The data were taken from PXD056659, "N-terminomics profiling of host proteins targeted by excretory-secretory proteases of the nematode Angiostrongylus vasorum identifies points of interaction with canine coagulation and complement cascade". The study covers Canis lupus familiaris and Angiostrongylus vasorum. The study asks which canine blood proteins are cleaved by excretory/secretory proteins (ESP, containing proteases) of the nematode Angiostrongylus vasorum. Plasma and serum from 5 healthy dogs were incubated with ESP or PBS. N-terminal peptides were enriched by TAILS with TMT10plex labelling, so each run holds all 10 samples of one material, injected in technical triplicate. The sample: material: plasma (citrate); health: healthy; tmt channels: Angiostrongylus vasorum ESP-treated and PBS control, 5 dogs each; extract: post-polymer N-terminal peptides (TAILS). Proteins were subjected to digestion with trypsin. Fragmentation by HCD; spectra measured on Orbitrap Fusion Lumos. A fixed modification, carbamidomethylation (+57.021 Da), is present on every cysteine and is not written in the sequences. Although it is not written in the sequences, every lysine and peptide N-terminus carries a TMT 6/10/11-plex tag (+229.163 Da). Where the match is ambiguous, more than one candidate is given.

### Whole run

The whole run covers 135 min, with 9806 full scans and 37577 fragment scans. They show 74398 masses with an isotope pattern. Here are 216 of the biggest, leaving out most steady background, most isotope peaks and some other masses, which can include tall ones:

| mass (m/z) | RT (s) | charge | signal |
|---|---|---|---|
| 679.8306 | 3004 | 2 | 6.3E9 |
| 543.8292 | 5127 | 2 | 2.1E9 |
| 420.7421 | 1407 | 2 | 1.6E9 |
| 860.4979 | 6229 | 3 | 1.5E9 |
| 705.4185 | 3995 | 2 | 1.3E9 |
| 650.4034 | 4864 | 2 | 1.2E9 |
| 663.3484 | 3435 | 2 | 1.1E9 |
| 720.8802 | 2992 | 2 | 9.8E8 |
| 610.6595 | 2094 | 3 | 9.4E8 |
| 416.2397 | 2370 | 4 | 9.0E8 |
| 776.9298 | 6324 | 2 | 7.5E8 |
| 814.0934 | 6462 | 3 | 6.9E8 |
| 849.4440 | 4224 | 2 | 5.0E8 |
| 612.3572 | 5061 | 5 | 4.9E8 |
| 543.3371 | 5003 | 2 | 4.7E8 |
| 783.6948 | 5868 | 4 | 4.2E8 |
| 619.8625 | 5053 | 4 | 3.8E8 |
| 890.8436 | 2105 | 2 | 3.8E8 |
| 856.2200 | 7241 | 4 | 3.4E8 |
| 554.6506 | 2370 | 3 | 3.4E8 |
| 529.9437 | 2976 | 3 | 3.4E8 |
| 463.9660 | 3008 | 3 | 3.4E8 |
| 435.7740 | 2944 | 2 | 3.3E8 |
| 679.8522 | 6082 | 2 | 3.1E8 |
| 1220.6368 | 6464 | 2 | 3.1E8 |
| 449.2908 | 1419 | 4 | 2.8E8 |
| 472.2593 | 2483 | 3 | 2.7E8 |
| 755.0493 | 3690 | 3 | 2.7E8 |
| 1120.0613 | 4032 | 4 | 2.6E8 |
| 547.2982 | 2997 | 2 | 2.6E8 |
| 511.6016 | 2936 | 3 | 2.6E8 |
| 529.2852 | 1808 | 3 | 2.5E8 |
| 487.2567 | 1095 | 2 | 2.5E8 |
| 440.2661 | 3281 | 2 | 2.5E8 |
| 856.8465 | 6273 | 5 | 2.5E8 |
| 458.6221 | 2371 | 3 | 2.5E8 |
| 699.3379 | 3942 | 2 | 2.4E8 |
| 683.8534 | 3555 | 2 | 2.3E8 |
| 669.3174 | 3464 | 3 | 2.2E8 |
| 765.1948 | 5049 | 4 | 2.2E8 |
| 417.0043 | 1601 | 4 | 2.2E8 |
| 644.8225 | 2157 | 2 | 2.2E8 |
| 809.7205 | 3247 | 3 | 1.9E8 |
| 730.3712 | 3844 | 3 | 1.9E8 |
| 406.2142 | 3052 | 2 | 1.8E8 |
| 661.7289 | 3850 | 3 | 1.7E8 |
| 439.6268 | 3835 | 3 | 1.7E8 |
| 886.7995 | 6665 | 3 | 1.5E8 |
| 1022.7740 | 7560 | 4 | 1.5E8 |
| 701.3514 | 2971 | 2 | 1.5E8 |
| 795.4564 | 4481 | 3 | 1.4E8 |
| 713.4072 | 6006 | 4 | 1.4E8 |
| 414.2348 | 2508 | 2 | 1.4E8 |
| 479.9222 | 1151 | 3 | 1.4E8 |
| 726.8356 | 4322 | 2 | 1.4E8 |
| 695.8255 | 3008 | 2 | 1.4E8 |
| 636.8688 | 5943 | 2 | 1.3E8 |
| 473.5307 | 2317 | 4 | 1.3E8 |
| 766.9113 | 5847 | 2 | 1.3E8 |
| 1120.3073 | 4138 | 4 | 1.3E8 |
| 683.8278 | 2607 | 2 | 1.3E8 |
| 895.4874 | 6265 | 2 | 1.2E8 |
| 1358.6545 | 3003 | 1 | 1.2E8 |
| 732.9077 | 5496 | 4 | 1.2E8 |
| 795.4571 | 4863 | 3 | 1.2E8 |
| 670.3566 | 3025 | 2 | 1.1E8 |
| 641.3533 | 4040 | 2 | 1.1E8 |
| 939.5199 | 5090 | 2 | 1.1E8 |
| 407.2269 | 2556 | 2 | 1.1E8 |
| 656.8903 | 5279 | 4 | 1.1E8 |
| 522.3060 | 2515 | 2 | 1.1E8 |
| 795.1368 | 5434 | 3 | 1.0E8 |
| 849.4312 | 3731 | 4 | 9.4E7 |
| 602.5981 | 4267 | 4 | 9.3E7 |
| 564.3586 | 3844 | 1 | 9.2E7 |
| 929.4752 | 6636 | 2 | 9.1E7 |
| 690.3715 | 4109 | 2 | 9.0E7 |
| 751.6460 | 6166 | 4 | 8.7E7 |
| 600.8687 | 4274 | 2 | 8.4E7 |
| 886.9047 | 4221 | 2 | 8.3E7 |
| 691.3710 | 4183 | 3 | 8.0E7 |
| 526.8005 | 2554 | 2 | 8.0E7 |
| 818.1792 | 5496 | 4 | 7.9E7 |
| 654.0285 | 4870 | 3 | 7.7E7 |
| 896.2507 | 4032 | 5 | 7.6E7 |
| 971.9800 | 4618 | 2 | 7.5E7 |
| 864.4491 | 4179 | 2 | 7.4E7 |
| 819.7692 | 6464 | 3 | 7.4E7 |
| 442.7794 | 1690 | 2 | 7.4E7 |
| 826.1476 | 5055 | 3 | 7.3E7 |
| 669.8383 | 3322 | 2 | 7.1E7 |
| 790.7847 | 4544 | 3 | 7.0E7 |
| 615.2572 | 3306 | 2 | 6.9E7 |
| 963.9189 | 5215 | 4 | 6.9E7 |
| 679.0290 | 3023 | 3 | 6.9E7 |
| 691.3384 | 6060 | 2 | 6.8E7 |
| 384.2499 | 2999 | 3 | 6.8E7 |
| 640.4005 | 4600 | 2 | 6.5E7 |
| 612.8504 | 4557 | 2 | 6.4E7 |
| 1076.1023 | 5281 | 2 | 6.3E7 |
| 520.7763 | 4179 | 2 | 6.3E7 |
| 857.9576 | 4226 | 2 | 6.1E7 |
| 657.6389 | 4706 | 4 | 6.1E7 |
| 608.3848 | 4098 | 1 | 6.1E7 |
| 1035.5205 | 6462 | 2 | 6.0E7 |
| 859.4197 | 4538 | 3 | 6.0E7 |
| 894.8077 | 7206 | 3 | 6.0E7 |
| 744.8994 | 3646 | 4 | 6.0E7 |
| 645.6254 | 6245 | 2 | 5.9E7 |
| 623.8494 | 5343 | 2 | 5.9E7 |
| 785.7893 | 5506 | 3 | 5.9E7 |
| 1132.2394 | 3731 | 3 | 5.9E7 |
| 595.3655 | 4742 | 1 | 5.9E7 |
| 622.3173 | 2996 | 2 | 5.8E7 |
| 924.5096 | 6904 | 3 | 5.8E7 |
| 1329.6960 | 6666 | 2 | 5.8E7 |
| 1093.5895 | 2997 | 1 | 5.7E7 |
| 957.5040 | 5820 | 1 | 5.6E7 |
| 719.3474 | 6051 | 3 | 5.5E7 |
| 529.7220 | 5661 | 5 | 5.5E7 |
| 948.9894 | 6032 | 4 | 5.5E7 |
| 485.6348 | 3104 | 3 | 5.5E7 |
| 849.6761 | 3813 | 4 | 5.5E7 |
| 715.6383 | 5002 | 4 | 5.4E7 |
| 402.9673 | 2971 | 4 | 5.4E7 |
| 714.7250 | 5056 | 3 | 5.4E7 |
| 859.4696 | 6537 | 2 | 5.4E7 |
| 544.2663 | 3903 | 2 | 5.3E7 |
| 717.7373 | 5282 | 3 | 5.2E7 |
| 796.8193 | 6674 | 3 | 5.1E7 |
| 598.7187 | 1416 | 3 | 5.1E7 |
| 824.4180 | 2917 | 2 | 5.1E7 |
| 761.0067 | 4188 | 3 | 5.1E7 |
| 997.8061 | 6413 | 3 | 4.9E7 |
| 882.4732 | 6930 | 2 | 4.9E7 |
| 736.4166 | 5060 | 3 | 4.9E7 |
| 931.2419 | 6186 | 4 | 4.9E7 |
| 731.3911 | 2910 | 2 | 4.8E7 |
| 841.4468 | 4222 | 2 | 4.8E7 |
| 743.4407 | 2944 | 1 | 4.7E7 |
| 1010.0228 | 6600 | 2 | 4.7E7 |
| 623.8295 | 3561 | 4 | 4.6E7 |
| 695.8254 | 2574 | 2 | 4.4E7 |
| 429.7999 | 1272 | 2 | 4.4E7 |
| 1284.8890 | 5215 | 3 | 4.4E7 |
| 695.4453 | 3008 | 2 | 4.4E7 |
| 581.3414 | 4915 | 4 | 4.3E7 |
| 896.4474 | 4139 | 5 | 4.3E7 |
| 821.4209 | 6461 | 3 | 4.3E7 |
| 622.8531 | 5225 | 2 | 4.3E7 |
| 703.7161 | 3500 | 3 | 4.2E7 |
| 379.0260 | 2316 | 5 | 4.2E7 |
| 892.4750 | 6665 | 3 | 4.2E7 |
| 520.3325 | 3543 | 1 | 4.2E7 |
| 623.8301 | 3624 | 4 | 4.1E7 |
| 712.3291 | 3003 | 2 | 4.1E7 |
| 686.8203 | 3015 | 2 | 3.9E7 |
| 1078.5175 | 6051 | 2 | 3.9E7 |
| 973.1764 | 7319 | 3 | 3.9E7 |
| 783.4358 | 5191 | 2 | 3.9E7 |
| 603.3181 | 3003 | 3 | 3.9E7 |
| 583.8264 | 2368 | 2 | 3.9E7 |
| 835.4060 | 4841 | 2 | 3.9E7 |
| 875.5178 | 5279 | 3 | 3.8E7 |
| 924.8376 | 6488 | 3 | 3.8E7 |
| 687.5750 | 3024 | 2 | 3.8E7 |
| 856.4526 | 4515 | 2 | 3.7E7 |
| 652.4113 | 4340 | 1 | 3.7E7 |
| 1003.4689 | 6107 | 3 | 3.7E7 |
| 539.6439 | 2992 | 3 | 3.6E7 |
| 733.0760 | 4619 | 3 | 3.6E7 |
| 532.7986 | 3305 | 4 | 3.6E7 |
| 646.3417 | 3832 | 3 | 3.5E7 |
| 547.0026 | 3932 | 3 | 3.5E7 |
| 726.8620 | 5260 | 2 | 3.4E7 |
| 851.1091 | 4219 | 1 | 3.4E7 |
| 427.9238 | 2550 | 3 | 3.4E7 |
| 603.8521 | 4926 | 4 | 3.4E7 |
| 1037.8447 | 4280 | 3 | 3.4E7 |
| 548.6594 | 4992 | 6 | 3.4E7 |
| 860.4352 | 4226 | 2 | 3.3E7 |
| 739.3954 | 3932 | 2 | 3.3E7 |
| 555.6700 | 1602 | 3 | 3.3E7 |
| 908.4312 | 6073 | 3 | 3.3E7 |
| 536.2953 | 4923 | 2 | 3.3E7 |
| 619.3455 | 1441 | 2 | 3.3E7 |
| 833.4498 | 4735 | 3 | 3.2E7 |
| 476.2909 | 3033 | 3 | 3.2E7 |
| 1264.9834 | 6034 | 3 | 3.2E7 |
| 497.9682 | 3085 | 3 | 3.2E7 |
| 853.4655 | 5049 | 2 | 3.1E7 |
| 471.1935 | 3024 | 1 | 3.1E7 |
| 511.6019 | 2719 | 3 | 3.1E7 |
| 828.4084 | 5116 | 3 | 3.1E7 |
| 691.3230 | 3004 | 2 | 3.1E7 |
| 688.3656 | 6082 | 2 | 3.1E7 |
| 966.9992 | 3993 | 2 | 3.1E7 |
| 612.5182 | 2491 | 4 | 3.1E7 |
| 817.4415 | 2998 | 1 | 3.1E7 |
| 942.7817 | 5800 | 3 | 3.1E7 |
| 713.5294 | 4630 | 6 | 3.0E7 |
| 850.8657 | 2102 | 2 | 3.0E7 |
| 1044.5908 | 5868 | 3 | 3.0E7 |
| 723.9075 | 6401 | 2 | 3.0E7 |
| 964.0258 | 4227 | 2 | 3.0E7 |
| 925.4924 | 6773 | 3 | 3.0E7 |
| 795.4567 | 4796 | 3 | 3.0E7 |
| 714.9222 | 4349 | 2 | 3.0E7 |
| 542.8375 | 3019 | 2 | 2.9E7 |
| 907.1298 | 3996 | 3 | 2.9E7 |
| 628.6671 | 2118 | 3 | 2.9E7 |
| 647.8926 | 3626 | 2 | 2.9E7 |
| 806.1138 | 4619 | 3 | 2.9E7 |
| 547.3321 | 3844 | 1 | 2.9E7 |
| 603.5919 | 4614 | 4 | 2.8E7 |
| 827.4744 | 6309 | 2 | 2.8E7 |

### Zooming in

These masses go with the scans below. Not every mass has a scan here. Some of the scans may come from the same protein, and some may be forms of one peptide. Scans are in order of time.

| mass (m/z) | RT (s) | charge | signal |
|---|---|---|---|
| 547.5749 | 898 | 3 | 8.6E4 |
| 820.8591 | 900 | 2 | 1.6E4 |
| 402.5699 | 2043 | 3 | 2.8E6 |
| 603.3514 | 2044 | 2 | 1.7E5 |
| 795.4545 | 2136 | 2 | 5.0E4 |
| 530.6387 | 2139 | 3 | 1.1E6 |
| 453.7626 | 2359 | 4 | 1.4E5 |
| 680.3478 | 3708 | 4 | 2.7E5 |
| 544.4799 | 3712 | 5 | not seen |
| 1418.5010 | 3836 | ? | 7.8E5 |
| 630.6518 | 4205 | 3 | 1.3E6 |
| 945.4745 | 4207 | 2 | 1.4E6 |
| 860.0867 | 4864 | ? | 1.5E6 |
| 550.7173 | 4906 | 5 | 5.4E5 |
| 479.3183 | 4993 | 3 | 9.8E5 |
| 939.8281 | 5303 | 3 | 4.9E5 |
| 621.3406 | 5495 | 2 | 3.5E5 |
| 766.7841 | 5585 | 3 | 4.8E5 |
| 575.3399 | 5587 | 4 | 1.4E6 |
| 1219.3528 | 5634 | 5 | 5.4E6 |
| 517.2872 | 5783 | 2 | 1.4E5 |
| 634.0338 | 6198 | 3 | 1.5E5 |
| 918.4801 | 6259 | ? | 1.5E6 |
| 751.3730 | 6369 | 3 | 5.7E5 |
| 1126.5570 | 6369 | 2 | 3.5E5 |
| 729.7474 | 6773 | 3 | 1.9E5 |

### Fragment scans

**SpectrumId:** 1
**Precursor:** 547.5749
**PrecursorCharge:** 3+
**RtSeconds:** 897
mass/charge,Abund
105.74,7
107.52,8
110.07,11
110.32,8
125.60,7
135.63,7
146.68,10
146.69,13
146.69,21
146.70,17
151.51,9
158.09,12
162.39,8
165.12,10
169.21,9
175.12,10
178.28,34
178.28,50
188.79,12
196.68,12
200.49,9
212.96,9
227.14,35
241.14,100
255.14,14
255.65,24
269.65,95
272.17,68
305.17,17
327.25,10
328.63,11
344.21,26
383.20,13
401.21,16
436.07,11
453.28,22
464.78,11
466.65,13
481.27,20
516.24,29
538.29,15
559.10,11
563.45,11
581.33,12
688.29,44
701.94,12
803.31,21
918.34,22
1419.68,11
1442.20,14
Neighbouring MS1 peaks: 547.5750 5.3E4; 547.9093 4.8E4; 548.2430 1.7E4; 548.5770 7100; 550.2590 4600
Likeliest peptide: NHGANDDGDDEPR, almost certain
Annotated peaks: 110.07 = H immonium; 158.09 = y1-NH3; 175.12 = y1; 241.14 = b2++; 255.14 = y2-NH3; 269.65 = b3++; 272.17 = y2; 305.17 = b4++; 344.21 = b1; 383.20 = y3-H2O; 401.21 = y3; 453.28 = a2; 481.27 = b2; 516.24 = y4; 538.29 = b3; 688.29 = y6; 803.31 = y7; 918.34 = y8

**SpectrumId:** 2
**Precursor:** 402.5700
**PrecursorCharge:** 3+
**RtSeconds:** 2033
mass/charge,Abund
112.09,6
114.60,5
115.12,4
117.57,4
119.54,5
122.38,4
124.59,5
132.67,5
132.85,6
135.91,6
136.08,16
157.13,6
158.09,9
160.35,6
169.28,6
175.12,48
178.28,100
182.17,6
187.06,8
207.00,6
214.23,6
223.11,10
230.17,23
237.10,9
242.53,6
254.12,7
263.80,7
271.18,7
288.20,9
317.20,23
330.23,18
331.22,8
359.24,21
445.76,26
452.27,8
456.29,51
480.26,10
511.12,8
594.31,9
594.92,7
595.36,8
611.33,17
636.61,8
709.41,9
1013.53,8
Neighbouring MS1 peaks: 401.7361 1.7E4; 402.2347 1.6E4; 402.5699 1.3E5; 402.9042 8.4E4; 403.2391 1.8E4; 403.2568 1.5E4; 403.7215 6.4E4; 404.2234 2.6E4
Likeliest peptide: SYNRPALR, almost certain
Annotated peaks: 112.09 = R-NH3 immonium; 136.08 = Y immonium; 158.09 = y1-NH3; 175.12 = y1; 230.17 = cleaved tag; 271.18 = y2-NH3; 288.20 = y2; 317.20 = b1; 359.24 = y3; 452.27 = a2; 456.29 = y4; 480.26 = b2; 594.31 = b3; 595.36 = y5-NH3; 709.41 = y6-NH3

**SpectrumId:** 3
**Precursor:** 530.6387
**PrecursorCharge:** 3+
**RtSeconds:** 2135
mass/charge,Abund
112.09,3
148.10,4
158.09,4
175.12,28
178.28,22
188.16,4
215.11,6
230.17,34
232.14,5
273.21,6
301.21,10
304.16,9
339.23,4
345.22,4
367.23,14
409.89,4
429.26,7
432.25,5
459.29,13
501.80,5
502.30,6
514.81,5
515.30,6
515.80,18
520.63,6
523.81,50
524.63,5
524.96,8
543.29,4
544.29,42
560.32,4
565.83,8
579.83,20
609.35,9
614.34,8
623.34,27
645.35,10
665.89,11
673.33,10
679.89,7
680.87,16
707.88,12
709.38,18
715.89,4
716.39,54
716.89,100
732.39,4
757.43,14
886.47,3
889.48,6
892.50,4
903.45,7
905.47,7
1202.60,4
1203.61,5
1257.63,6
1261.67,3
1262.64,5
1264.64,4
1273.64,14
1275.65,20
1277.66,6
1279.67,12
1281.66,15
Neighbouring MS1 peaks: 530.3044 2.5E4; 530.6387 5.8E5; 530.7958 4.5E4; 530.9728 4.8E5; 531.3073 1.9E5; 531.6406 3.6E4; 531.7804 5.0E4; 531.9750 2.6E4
Likeliest peptide: AQDEKQSLGR, almost certain
Annotated peaks: 112.09 = R-NH3 immonium; 158.09 = y1-NH3; 175.12 = y1; 215.11 = y2-NH3; 230.17 = cleaved tag; 232.14 = y2; 273.21 = a1; 301.21 = b1; 345.22 = y3; 429.26 = b2; 432.25 = y4; 459.29 = y6++; 514.81 = y7-H2O++; 515.30 = y7-NH3++; 515.80 = b5++; 523.81 = y7++; 524.63 = parent-H2O+++; 524.96 = parent-NH3+++; 543.29 = y5-NH3; 544.29 = b3; 560.32 = y5; 579.83 = b6++; 614.34 = b7-H2O++; 623.34 = b7++; 645.35 = y9++; 673.33 = b4; 679.89 = b8++

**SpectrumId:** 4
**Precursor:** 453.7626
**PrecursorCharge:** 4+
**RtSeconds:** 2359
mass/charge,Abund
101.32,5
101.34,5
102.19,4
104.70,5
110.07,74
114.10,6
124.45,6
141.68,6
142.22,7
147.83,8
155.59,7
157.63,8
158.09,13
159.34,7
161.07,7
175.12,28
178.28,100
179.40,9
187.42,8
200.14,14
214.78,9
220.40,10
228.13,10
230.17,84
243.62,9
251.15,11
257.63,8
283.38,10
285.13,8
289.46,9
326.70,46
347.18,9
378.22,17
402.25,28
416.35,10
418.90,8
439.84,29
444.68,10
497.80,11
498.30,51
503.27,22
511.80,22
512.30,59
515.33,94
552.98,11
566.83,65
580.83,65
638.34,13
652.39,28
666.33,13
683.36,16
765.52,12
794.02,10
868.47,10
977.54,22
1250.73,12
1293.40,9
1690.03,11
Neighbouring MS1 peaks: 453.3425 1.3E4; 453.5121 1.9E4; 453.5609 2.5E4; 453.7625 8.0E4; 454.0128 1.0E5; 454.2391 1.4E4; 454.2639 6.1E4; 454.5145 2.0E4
Likeliest peptide: SEGYKHHLNLR, almost certain
Annotated peaks: 110.07 = H immonium; 158.09 = y1-NH3; 175.12 = y1; 200.14 = int. LN-CO; 228.13 = int. LN; 230.17 = cleaved tag; 251.15 = int. HL; 326.70 = y5++; 402.25 = y3; 498.30 = y4-NH3; 503.27 = b3; 512.30 = b5++; 515.33 = y4; 580.83 = b6++; 638.34 = a4; 652.39 = y5; 666.33 = b4

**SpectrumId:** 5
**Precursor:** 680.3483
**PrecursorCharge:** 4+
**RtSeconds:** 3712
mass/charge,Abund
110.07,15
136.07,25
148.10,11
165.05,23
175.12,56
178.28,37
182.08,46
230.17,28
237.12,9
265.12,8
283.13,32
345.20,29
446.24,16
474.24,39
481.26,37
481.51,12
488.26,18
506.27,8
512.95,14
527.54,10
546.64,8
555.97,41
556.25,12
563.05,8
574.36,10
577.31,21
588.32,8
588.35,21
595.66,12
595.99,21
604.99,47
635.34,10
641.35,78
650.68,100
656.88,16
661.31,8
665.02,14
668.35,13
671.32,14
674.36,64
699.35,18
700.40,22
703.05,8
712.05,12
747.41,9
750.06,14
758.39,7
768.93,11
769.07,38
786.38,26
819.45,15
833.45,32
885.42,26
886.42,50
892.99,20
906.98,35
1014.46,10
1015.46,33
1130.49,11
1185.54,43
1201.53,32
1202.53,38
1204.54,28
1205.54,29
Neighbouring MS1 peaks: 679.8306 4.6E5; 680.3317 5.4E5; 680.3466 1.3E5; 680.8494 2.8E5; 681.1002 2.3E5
Likeliest peptide: LTSSEAKHSHEFHAINGMTY, almost certain
Annotated peaks: 110.07 = H immonium; 136.07 = Y immonium; 182.08 = y1; 230.17 = cleaved tag; 265.12 = y2-H2O; 283.13 = y2; 512.95 = b10+++; 555.97 = b11+++; 588.35 = b7++; 604.99 = b12+++; 650.68 = b13+++; 656.88 = b8++; 674.36 = b14+++; 700.40 = b9++; 712.05 = b15+++; 747.41 = b5; 750.06 = b16+++; 768.93 = b10++; 769.07 = b17+++; 833.45 = b11++; 906.98 = b12++

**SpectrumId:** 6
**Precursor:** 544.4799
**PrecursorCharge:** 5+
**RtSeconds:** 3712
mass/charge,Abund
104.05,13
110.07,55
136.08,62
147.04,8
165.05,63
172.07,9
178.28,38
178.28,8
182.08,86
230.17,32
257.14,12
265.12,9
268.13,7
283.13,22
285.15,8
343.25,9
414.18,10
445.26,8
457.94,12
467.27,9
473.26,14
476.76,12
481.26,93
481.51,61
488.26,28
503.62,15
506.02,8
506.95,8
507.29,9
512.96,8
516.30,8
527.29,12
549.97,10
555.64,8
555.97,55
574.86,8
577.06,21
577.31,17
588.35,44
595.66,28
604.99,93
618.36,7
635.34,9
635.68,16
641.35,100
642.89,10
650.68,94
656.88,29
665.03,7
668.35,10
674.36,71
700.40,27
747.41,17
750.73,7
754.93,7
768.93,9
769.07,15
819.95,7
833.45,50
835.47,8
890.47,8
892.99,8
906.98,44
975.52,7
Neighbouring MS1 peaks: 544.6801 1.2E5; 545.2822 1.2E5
Same neutral mass as scan 5, at another charge and at about the same time. Shared peaks include scan 5's b11+++, b12++, b12+++, b13+++, b14+++, b17+++, y1 and y2.
Likeliest peptide: LTSSEAKHSHEFHAINGMTY, almost certain
Annotated peaks: 104.05 = M immonium; 110.07 = H immonium; 136.08 = Y immonium; 172.07 = int. NG; 182.08 = y1; 230.17 = cleaved tag; 265.12 = y2-H2O; 283.13 = y2; 285.15 = int. ING; 343.25 = b1; 414.18 = int. HEF; 467.27 = b9+++; 512.96 = b10+++; 555.97 = b11+++; 588.35 = b7++; 604.99 = b12+++; 618.36 = b4; 650.68 = b13+++; 656.88 = b8++; 674.36 = b14+++; 700.40 = b9++; 747.41 = b5; 768.93 = b10++; 769.07 = b17+++; 833.45 = b11++; 906.98 = b12++; 975.52 = b13++

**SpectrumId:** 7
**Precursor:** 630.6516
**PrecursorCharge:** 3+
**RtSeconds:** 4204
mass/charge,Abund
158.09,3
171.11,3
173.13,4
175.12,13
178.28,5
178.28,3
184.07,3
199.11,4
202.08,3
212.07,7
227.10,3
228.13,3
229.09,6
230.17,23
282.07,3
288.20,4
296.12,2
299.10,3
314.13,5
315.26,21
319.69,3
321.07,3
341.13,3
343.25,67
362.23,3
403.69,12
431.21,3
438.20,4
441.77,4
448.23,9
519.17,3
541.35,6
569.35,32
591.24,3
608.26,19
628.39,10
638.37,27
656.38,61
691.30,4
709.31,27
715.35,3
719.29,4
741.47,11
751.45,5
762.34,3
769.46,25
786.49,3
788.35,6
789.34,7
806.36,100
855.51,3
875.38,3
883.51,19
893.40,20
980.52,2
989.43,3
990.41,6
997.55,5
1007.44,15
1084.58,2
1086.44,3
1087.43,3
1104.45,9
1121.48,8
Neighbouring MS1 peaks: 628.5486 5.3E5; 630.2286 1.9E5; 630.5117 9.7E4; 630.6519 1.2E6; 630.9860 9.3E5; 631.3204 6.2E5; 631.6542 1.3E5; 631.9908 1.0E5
Likeliest peptide: IPESLNNSPTCCLR, almost certain
Annotated peaks: 158.09 = y1-NH3; 171.11 = int. PT-CO; 175.12 = y1; 184.07 = int. NS-H2O; 199.11 = int. PT; 202.08 = int. NS; 227.10 = int. PE; 228.13 = int. LN; 229.09 = int. NN; 230.17 = cleaved tag; 288.20 = y2; 296.12 = y4-NH3++; 314.13 = int. PES; 315.26 = a1; 321.07 = int. CC; 343.25 = b1; 403.69 = y6++; 431.21 = y3-NH3; 438.20 = y7-H2O++; 448.23 = y3; 519.17 = int. PTCC; 541.35 = a3; 569.35 = b3; 591.24 = y4-NH3; 608.26 = y4; 628.39 = a4; 638.37 = b4-H2O; 656.38 = b4; 691.30 = y5-H2O; 709.31 = y5; 741.47 = a5; 751.45 = b5-H2O; 769.46 = b5; 788.35 = y6-H2O; 789.34 = y6-NH3; 806.36 = y6; 855.51 = a6; 875.38 = y7-H2O; 883.51 = b6; 893.40 = y7; 980.52 = b7-NH3; 989.43 = y8-H2O; 990.41 = y8-NH3; 997.55 = b7; 1007.44 = y8; 1084.58 = b8; 1104.45 = y9-NH3; 1121.48 = y9

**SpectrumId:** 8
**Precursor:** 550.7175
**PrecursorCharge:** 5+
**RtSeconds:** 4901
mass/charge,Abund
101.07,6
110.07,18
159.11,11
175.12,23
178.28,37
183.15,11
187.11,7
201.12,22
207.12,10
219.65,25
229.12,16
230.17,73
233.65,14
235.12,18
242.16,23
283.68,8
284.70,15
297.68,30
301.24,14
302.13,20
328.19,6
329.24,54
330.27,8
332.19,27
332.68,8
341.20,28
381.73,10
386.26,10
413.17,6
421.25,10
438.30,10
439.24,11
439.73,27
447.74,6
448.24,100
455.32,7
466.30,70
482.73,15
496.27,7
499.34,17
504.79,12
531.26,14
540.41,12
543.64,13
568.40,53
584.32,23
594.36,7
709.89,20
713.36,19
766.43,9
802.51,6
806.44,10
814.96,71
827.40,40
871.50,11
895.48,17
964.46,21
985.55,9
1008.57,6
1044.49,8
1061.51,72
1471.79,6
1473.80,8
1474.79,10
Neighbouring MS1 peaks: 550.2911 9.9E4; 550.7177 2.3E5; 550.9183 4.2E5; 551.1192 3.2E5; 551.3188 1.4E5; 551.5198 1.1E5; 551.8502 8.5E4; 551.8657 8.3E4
Likeliest peptide: VHQSVDLLPLKPHNEYVFR, almost certain
Annotated peaks: 101.07 = Q immonium; 110.07 = H immonium; 159.11 = int. SV-CO; 175.12 = y1; 187.11 = int. SV; 201.12 = int. DL-CO; 207.12 = int. PH-CO; 229.12 = int. DL; 230.17 = cleaved tag; 233.65 = b2++; 235.12 = int. PH; 297.68 = b3++; 301.24 = a1; 302.13 = int. SVD; 328.19 = int. VDL; 329.24 = b1; 332.19 = b4-H2O++; 332.68 = b4-NH3++; 341.20 = b4++; 381.73 = b5-H2O++; 421.25 = y3; 438.30 = a2; 439.24 = b6-H2O++; 439.73 = b6-NH3++; 448.24 = b6++; 455.32 = int. KP; 466.30 = b2; 482.73 = y7++; 496.27 = b7-NH3++; 504.79 = b7++; 531.26 = y8++; 543.64 = y11+++; 568.40 = int. PLK; 584.32 = y4; 594.36 = b3; 709.89 = y9++; 713.36 = y5; 766.43 = y10++; 802.51 = int. PLKPH; 806.44 = y11-NH3++; 814.96 = y11++; 827.40 = y6; 871.50 = y12++; 895.48 = b6; 964.46 = y7; 985.55 = y14++; 1008.57 = b7; 1044.49 = y8-NH3; 1061.51 = y8

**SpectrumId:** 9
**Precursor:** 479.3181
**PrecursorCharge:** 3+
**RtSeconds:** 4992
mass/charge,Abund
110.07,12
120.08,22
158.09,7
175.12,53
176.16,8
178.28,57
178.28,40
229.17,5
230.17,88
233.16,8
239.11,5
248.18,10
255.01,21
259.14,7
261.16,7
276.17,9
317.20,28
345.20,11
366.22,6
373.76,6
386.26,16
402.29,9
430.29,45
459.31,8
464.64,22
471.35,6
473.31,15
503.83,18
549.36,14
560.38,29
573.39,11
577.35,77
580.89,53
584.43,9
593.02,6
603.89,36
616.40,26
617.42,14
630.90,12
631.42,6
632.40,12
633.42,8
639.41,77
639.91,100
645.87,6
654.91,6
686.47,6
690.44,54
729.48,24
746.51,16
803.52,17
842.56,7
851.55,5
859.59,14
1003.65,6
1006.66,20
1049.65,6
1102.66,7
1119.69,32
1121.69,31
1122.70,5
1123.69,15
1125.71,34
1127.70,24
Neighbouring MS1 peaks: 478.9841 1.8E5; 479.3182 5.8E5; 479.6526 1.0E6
Likeliest peptide: SLFLIKTR, almost certain
Annotated peaks: 120.08 = F immonium; 158.09 = y1-NH3; 175.12 = y1; 230.17 = cleaved tag; 233.16 = int. LF-CO; 259.14 = y2-NH3; 261.16 = int. LF; 276.17 = y2; 317.20 = b1; 373.76 = y4++; 402.29 = a2; 430.29 = b2; 459.31 = int. KT; 471.35 = int. IK; 473.31 = parent-H2O+++; 503.83 = y6++; 549.36 = a3; 560.38 = y7++; 577.35 = b3; 580.89 = b6++; 584.43 = int. LIK; 616.40 = y3-NH3; 631.42 = b7++; 633.42 = y3; 690.44 = b4; 729.48 = y4-NH3; 746.51 = y4; 803.52 = b5; 842.56 = y5-NH3; 859.59 = y5; 1006.66 = y6

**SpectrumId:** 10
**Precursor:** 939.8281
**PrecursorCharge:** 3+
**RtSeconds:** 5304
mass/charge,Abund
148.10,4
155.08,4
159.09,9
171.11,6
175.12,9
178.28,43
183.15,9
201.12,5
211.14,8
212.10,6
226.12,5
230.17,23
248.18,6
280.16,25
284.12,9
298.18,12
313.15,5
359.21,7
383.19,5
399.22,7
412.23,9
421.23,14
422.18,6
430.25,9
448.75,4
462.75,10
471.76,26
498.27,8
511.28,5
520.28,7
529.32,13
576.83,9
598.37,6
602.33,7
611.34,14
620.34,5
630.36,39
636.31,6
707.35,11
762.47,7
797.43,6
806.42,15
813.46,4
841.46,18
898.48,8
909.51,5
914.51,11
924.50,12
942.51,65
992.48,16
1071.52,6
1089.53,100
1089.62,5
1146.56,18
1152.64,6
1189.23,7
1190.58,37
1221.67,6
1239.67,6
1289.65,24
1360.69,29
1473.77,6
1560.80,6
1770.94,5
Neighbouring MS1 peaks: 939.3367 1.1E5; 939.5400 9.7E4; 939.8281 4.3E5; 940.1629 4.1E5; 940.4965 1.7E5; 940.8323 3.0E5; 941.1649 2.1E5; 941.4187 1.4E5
Likeliest peptide: GEAVMTQTPLSLAVTPGEVATISCR, more likely than not
Annotated peaks: 175.12 = y1; 230.17 = cleaved tag; 280.16 = int. PLS-H2O; 284.12 = int. PGE; 298.18 = int. PLS; 383.19 = int. PGEV; 399.22 = int. TPLS; 422.18 = y3; 636.31 = y5; 707.35 = y6; 806.42 = y7; 992.48 = y9; 1071.52 = y10-H2O; 1089.53 = y10; 1190.58 = y11; 1289.65 = y12; 1360.69 = y13; 1473.77 = y14; 1560.80 = y15; 1770.94 = y17

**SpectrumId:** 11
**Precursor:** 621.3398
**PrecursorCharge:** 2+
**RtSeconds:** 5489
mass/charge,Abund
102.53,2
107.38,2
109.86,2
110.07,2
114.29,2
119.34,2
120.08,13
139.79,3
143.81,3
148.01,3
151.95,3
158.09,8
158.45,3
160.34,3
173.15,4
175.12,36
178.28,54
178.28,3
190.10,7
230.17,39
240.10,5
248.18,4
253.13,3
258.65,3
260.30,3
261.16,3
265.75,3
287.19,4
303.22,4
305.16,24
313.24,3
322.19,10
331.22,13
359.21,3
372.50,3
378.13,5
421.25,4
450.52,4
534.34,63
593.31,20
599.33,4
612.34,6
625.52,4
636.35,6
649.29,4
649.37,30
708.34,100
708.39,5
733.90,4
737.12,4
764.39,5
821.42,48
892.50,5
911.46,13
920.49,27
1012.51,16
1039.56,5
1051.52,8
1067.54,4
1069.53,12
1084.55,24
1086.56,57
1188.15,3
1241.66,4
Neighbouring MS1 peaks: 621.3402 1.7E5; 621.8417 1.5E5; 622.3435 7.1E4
Likeliest peptide: TFDDLVFR, almost certain
Annotated peaks: 120.08 = F immonium; 158.09 = y1-NH3; 175.12 = y1; 230.17 = cleaved tag; 303.22 = a1; 305.16 = y2-NH3; 322.19 = y2; 331.22 = b1; 378.13 = int. FDD; 421.25 = y3; 534.34 = y4; 593.31 = b3; 612.34 = parent-H2O++; 649.37 = y5; 708.34 = b4; 764.39 = y6; 821.42 = b5; 892.50 = a6; 911.46 = y7; 920.49 = b6

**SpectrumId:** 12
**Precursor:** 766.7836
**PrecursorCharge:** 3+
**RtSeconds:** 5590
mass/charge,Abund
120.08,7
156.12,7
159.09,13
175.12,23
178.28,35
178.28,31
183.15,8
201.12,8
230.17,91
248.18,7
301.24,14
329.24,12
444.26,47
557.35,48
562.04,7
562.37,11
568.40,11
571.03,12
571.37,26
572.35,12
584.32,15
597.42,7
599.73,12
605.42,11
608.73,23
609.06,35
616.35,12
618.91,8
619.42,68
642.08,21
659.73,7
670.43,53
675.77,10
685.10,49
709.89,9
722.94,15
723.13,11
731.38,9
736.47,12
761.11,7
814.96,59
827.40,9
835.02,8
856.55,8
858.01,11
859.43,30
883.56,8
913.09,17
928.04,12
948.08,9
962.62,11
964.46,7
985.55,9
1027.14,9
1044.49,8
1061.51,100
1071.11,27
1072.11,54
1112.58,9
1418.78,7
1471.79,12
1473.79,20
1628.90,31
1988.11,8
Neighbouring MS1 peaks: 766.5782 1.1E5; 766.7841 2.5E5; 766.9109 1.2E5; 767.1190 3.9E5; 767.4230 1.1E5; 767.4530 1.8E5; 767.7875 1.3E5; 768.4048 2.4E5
Against scan 8, the neutral mass is about 451.22 Da lighter. Shared peaks include scan 8's y1, y4, y6, y7, y8, y9++, y11++ and y14++. Moved by the same mass: that scan's b6 to 444.26 (b2 here), b7 to 557.35 (b3 here).
Likeliest peptide: VDLLPLKPHNEYVFR, almost certain
Annotated peaks: 120.08 = F immonium; 175.12 = y1; 230.17 = cleaved tag; 301.24 = a1; 329.24 = b1; 444.26 = b2; 557.35 = b3; 568.40 = int. PLK; 584.32 = y4; 619.42 = b7++; 670.43 = b4; 709.89 = y9++; 736.47 = b9++; 761.11 = parent-NH3+++; 814.96 = y11++; 827.40 = y6; 858.01 = b11++; 928.04 = y13++; 964.46 = y7; 985.55 = y14++; 1044.49 = y8-NH3; 1061.51 = y8; 1418.78 = y9; 1628.90 = y11

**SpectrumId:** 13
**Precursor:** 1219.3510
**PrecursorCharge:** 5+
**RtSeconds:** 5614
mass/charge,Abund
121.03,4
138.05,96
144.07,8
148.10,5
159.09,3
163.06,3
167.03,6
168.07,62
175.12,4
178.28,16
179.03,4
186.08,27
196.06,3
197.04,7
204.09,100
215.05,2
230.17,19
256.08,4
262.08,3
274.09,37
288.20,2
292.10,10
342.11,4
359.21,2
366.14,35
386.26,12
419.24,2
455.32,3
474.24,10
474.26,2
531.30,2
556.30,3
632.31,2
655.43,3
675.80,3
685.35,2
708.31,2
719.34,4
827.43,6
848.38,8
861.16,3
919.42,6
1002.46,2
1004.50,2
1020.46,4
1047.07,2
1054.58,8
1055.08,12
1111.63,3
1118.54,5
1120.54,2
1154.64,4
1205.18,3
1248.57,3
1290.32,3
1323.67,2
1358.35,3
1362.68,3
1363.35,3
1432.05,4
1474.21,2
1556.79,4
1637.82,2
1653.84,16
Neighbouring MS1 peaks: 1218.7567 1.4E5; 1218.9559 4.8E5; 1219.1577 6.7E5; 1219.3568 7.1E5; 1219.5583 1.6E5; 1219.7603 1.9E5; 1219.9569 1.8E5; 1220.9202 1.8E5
Likeliest peptide: no confident match

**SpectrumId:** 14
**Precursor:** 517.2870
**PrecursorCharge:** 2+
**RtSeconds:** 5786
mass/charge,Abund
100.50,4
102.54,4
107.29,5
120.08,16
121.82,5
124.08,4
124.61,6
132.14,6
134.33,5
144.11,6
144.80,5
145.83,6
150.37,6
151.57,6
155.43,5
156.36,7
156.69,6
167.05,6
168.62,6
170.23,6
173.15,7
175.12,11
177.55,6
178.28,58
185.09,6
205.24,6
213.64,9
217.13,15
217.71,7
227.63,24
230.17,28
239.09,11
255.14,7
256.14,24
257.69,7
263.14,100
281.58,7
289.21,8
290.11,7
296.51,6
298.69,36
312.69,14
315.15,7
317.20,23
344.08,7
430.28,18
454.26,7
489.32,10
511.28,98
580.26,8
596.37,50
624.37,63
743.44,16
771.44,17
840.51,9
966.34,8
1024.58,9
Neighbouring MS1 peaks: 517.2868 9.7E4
Likeliest peptide: SHGIFPF, highly likely
Annotated peaks: 120.08 = F immonium; 230.17 = cleaved tag; 263.14 = y2; 289.21 = a1; 312.69 = b4++; 317.20 = b1; 454.26 = b2; 511.28 = b3; 596.37 = a4; 624.37 = b4; 743.44 = a5; 771.44 = b5

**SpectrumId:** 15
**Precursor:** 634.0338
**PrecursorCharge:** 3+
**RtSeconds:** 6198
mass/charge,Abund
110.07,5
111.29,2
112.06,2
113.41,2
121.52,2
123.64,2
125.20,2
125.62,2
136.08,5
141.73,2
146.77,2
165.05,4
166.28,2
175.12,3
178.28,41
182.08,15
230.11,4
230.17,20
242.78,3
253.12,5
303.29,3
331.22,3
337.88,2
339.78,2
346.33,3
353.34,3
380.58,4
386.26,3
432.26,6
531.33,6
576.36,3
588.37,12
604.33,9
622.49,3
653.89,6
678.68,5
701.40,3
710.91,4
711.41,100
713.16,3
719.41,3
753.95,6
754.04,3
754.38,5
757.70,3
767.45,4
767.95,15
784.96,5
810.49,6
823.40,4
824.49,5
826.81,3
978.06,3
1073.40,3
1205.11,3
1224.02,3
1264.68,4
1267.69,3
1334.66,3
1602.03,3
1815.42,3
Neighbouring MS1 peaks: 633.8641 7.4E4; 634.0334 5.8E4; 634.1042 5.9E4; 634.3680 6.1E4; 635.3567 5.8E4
Likeliest peptide: TTVSTVKMDILAY, almost certain
Annotated peaks: 136.08 = Y immonium; 182.08 = y1; 230.17 = cleaved tag; 253.12 = y2; 331.22 = b1; 432.26 = b2; 531.33 = b3; 588.37 = b7++; 604.33 = int. KMD; 653.89 = b8++; 701.40 = b5-H2O; 711.41 = b9++; 719.41 = b5; 767.95 = b10++; 824.49 = b11++

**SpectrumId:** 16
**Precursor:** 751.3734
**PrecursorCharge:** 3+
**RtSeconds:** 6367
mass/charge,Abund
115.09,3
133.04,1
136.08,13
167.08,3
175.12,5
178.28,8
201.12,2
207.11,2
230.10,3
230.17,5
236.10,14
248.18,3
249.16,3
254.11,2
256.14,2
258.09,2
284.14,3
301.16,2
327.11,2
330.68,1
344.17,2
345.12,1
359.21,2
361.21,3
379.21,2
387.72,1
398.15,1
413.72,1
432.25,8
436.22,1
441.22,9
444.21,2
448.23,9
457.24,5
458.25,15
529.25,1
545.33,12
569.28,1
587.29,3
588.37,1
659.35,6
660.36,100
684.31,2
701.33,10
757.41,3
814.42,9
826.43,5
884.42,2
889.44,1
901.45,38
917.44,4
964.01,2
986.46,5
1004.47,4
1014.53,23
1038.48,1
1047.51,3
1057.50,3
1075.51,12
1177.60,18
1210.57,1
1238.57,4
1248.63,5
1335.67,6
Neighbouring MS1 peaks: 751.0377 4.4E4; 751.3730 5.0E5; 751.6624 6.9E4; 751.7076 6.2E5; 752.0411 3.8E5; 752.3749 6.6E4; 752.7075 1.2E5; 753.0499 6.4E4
Likeliest peptide: MALDPCSAYISLNEPWR, almost certain
Annotated peaks: 133.04 = C(cam) immonium; 136.08 = Y immonium; 175.12 = y1; 201.12 = int. IS; 230.10 = int. PC-CO; 230.17 = cleaved tag; 256.14 = int. PW-CO; 258.09 = int. PC; 284.14 = int. PW; 327.11 = int. PCS-H2O; 344.17 = y2-NH3; 345.12 = int. PCS; 361.21 = b1; 432.25 = b2; 441.22 = y3-NH3; 444.21 = int. SLNE; 458.25 = y3; 545.33 = b3; 569.28 = y4-H2O; 587.29 = y4; 660.36 = b4; 684.31 = y5-NH3; 701.33 = y5; 757.41 = b5; 814.42 = y6; 884.42 = y7-NH3; 889.44 = a6; 901.45 = y7; 917.44 = b6; 986.46 = b7-H2O; 1004.47 = b7; 1014.53 = y8; 1047.51 = a8; 1057.50 = b8-H2O; 1075.51 = b8; 1177.60 = y9; 1210.57 = a9; 1238.57 = b9; 1248.63 = y10; 1335.67 = y11

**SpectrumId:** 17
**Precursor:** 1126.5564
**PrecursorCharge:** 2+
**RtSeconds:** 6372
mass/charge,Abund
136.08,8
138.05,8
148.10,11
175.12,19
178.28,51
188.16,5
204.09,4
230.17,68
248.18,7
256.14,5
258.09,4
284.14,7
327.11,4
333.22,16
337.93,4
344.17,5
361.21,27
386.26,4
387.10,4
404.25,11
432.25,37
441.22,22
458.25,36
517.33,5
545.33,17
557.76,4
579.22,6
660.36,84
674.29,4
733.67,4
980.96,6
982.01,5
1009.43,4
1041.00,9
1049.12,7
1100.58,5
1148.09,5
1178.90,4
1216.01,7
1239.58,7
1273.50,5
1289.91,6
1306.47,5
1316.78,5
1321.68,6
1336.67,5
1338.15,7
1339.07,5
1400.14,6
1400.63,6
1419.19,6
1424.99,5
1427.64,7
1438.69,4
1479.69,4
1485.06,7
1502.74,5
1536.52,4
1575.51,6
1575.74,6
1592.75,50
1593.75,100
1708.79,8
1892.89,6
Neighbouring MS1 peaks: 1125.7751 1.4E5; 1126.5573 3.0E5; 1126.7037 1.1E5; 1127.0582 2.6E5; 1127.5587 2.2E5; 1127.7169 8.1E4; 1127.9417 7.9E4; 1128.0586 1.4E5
Same neutral mass as scan 16, in a different charge state and at about the same time. Recurring here: scan 16's b1, b2, b3, b4, y1 and y3.
Likeliest peptide: MALDPCSAYISLNEPWR, highly likely
Annotated peaks: 136.08 = Y immonium; 175.12 = y1; 230.17 = cleaved tag; 256.14 = int. PW-CO; 258.09 = int. PC; 284.14 = int. PW; 333.22 = a1; 344.17 = y2-NH3; 361.21 = b1; 404.25 = a2; 432.25 = b2; 441.22 = y3-NH3; 458.25 = y3; 517.33 = a3; 545.33 = b3; 579.22 = int. PCSAY; 660.36 = b4; 1438.69 = b11; 1575.74 = y13-NH3; 1592.75 = y13

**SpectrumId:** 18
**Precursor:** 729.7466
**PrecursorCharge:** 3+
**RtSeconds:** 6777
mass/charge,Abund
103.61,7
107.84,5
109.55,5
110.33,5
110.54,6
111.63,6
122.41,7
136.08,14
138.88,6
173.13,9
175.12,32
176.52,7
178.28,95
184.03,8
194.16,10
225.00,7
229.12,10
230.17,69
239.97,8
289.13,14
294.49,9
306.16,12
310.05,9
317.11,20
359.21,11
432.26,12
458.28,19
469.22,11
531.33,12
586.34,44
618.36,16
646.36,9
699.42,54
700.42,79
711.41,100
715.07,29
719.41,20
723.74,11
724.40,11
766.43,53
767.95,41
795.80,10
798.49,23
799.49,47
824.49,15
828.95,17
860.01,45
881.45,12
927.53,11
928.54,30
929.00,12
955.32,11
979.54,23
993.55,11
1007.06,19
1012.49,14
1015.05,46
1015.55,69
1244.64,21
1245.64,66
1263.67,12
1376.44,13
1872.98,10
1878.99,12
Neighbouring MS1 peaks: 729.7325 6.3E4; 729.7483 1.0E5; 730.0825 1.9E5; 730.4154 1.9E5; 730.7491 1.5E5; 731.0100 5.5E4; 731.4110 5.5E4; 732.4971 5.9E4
Against scan 15, the neutral mass is about 287.14 Da heavier. The peaks in common include scan 15's b2, b3, b5, b9++, b10++ and b11++. Shifted by that mass: that scan's b1 to 618.36 (b4 here), y1 to 469.22 (y3 here).
Likeliest peptide: TTVSTVKMDILAYMR, almost certain
Annotated peaks: 136.08 = Y immonium; 175.12 = y1; 230.17 = cleaved tag; 289.13 = y2-NH3; 306.16 = y2; 432.26 = b2; 469.22 = y3; 531.33 = b3; 618.36 = b4; 711.41 = b9++; 719.41 = b5; 723.74 = parent-H2O+++; 766.43 = y6; 767.95 = b10++; 824.49 = b11++; 828.95 = y12++; 860.01 = b12++; 881.45 = y7; 929.00 = y14++; 1007.06 = b14++; 1012.49 = y8

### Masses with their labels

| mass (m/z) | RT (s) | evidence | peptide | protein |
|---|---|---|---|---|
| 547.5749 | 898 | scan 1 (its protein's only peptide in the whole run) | NHGANDDGDDEPR | SPARCL1 (rests on one peptide) |
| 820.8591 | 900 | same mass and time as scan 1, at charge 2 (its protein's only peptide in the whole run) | NHGANDDGDDEPR | SPARCL1 (rests on one peptide) |
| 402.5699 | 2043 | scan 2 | SYNRPALR | Coagulation factor V (A0A8C0PAQ0) |
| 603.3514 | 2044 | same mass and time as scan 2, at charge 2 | SYNRPALR | Coagulation factor V (A0A8C0PAQ0) |
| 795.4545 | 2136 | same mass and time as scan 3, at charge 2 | AQDEKQSLGR | GPLD1 |
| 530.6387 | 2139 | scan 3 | AQDEKQSLGR | GPLD1 |
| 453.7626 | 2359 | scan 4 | SEGYKHHLNLR | Vitellogenin domain-containing protein (A0A0K0CZE1) |
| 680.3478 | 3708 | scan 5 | LTSSEAKHSHEFHAINGMTY | Coagulation factor V (A0A8C0PAQ0) |
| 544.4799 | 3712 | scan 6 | LTSSEAKHSHEFHAINGMTY | Coagulation factor V (A0A8C0PAQ0) |
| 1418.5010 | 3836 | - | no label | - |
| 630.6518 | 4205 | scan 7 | IPESLNNSPTCCLR | CCL16 |
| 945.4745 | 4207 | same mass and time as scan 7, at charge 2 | IPESLNNSPTCCLR | CCL16 |
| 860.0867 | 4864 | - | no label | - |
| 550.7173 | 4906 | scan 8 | VHQSVDLLPLKPHNEYVFR | Vitellogenin domain-containing protein (A0A0K0CZE1) |
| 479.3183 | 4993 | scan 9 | SLFLIKTR | Coagulation factor V (A0A8C0PAQ0) |
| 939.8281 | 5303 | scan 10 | GEAVMTQTPLSLAVTPGEVATISCR (uncertain) | - |
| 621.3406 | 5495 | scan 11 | TFDDLVFR | Vitellogenin domain-containing protein (A0A0K0CZE1) |
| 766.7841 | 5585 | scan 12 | VDLLPLKPHNEYVFR | Vitellogenin domain-containing protein (A0A0K0CZE1) |
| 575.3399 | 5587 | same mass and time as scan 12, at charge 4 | VDLLPLKPHNEYVFR | Vitellogenin domain-containing protein (A0A0K0CZE1) |
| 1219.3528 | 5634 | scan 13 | no label | - |
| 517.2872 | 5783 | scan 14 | SHGIFPF | OIT3 |
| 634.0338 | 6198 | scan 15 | TTVSTVKMDILAY | GPX3 |
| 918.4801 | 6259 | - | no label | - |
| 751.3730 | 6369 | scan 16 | MALDPCSAYISLNEPWR | OIT3 |
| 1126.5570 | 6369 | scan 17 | MALDPCSAYISLNEPWR | OIT3 |
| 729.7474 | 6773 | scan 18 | TTVSTVKMDILAYMR | GPX3 |

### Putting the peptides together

- Scans 2, 5, 6 and 9: 3 peptides of Coagulation factor V (F5, A0A8C0PAQ0, Canis lupus). These scans cover residues 1002-1009, 1927-1946 and 2181-2188 of its 2357 residues.
- Scans 4, 8, 11 and 12: 4 peptides of Vitellogenin domain-containing protein (A0A0K0CZE1, Angiostrongylus cantonensis). These scans cover residues 14-32, 1071-1081 and 1321-1328 of its 1605 residues.
- Scans 14, 16 and 17: 2 peptides of Oncoprotein-induced transcript 3 protein (OIT3, A0A8C0MWQ0, Canis lupus). These scans cover residues 20-36 and 383-389 of its 546 residues.
- Scans 15 and 18: 2 peptides of Glutathione peroxidase (GPX3, A0A8C0RBQ1, Canis lupus). These scans cover residues 201-215 of its 225 residues.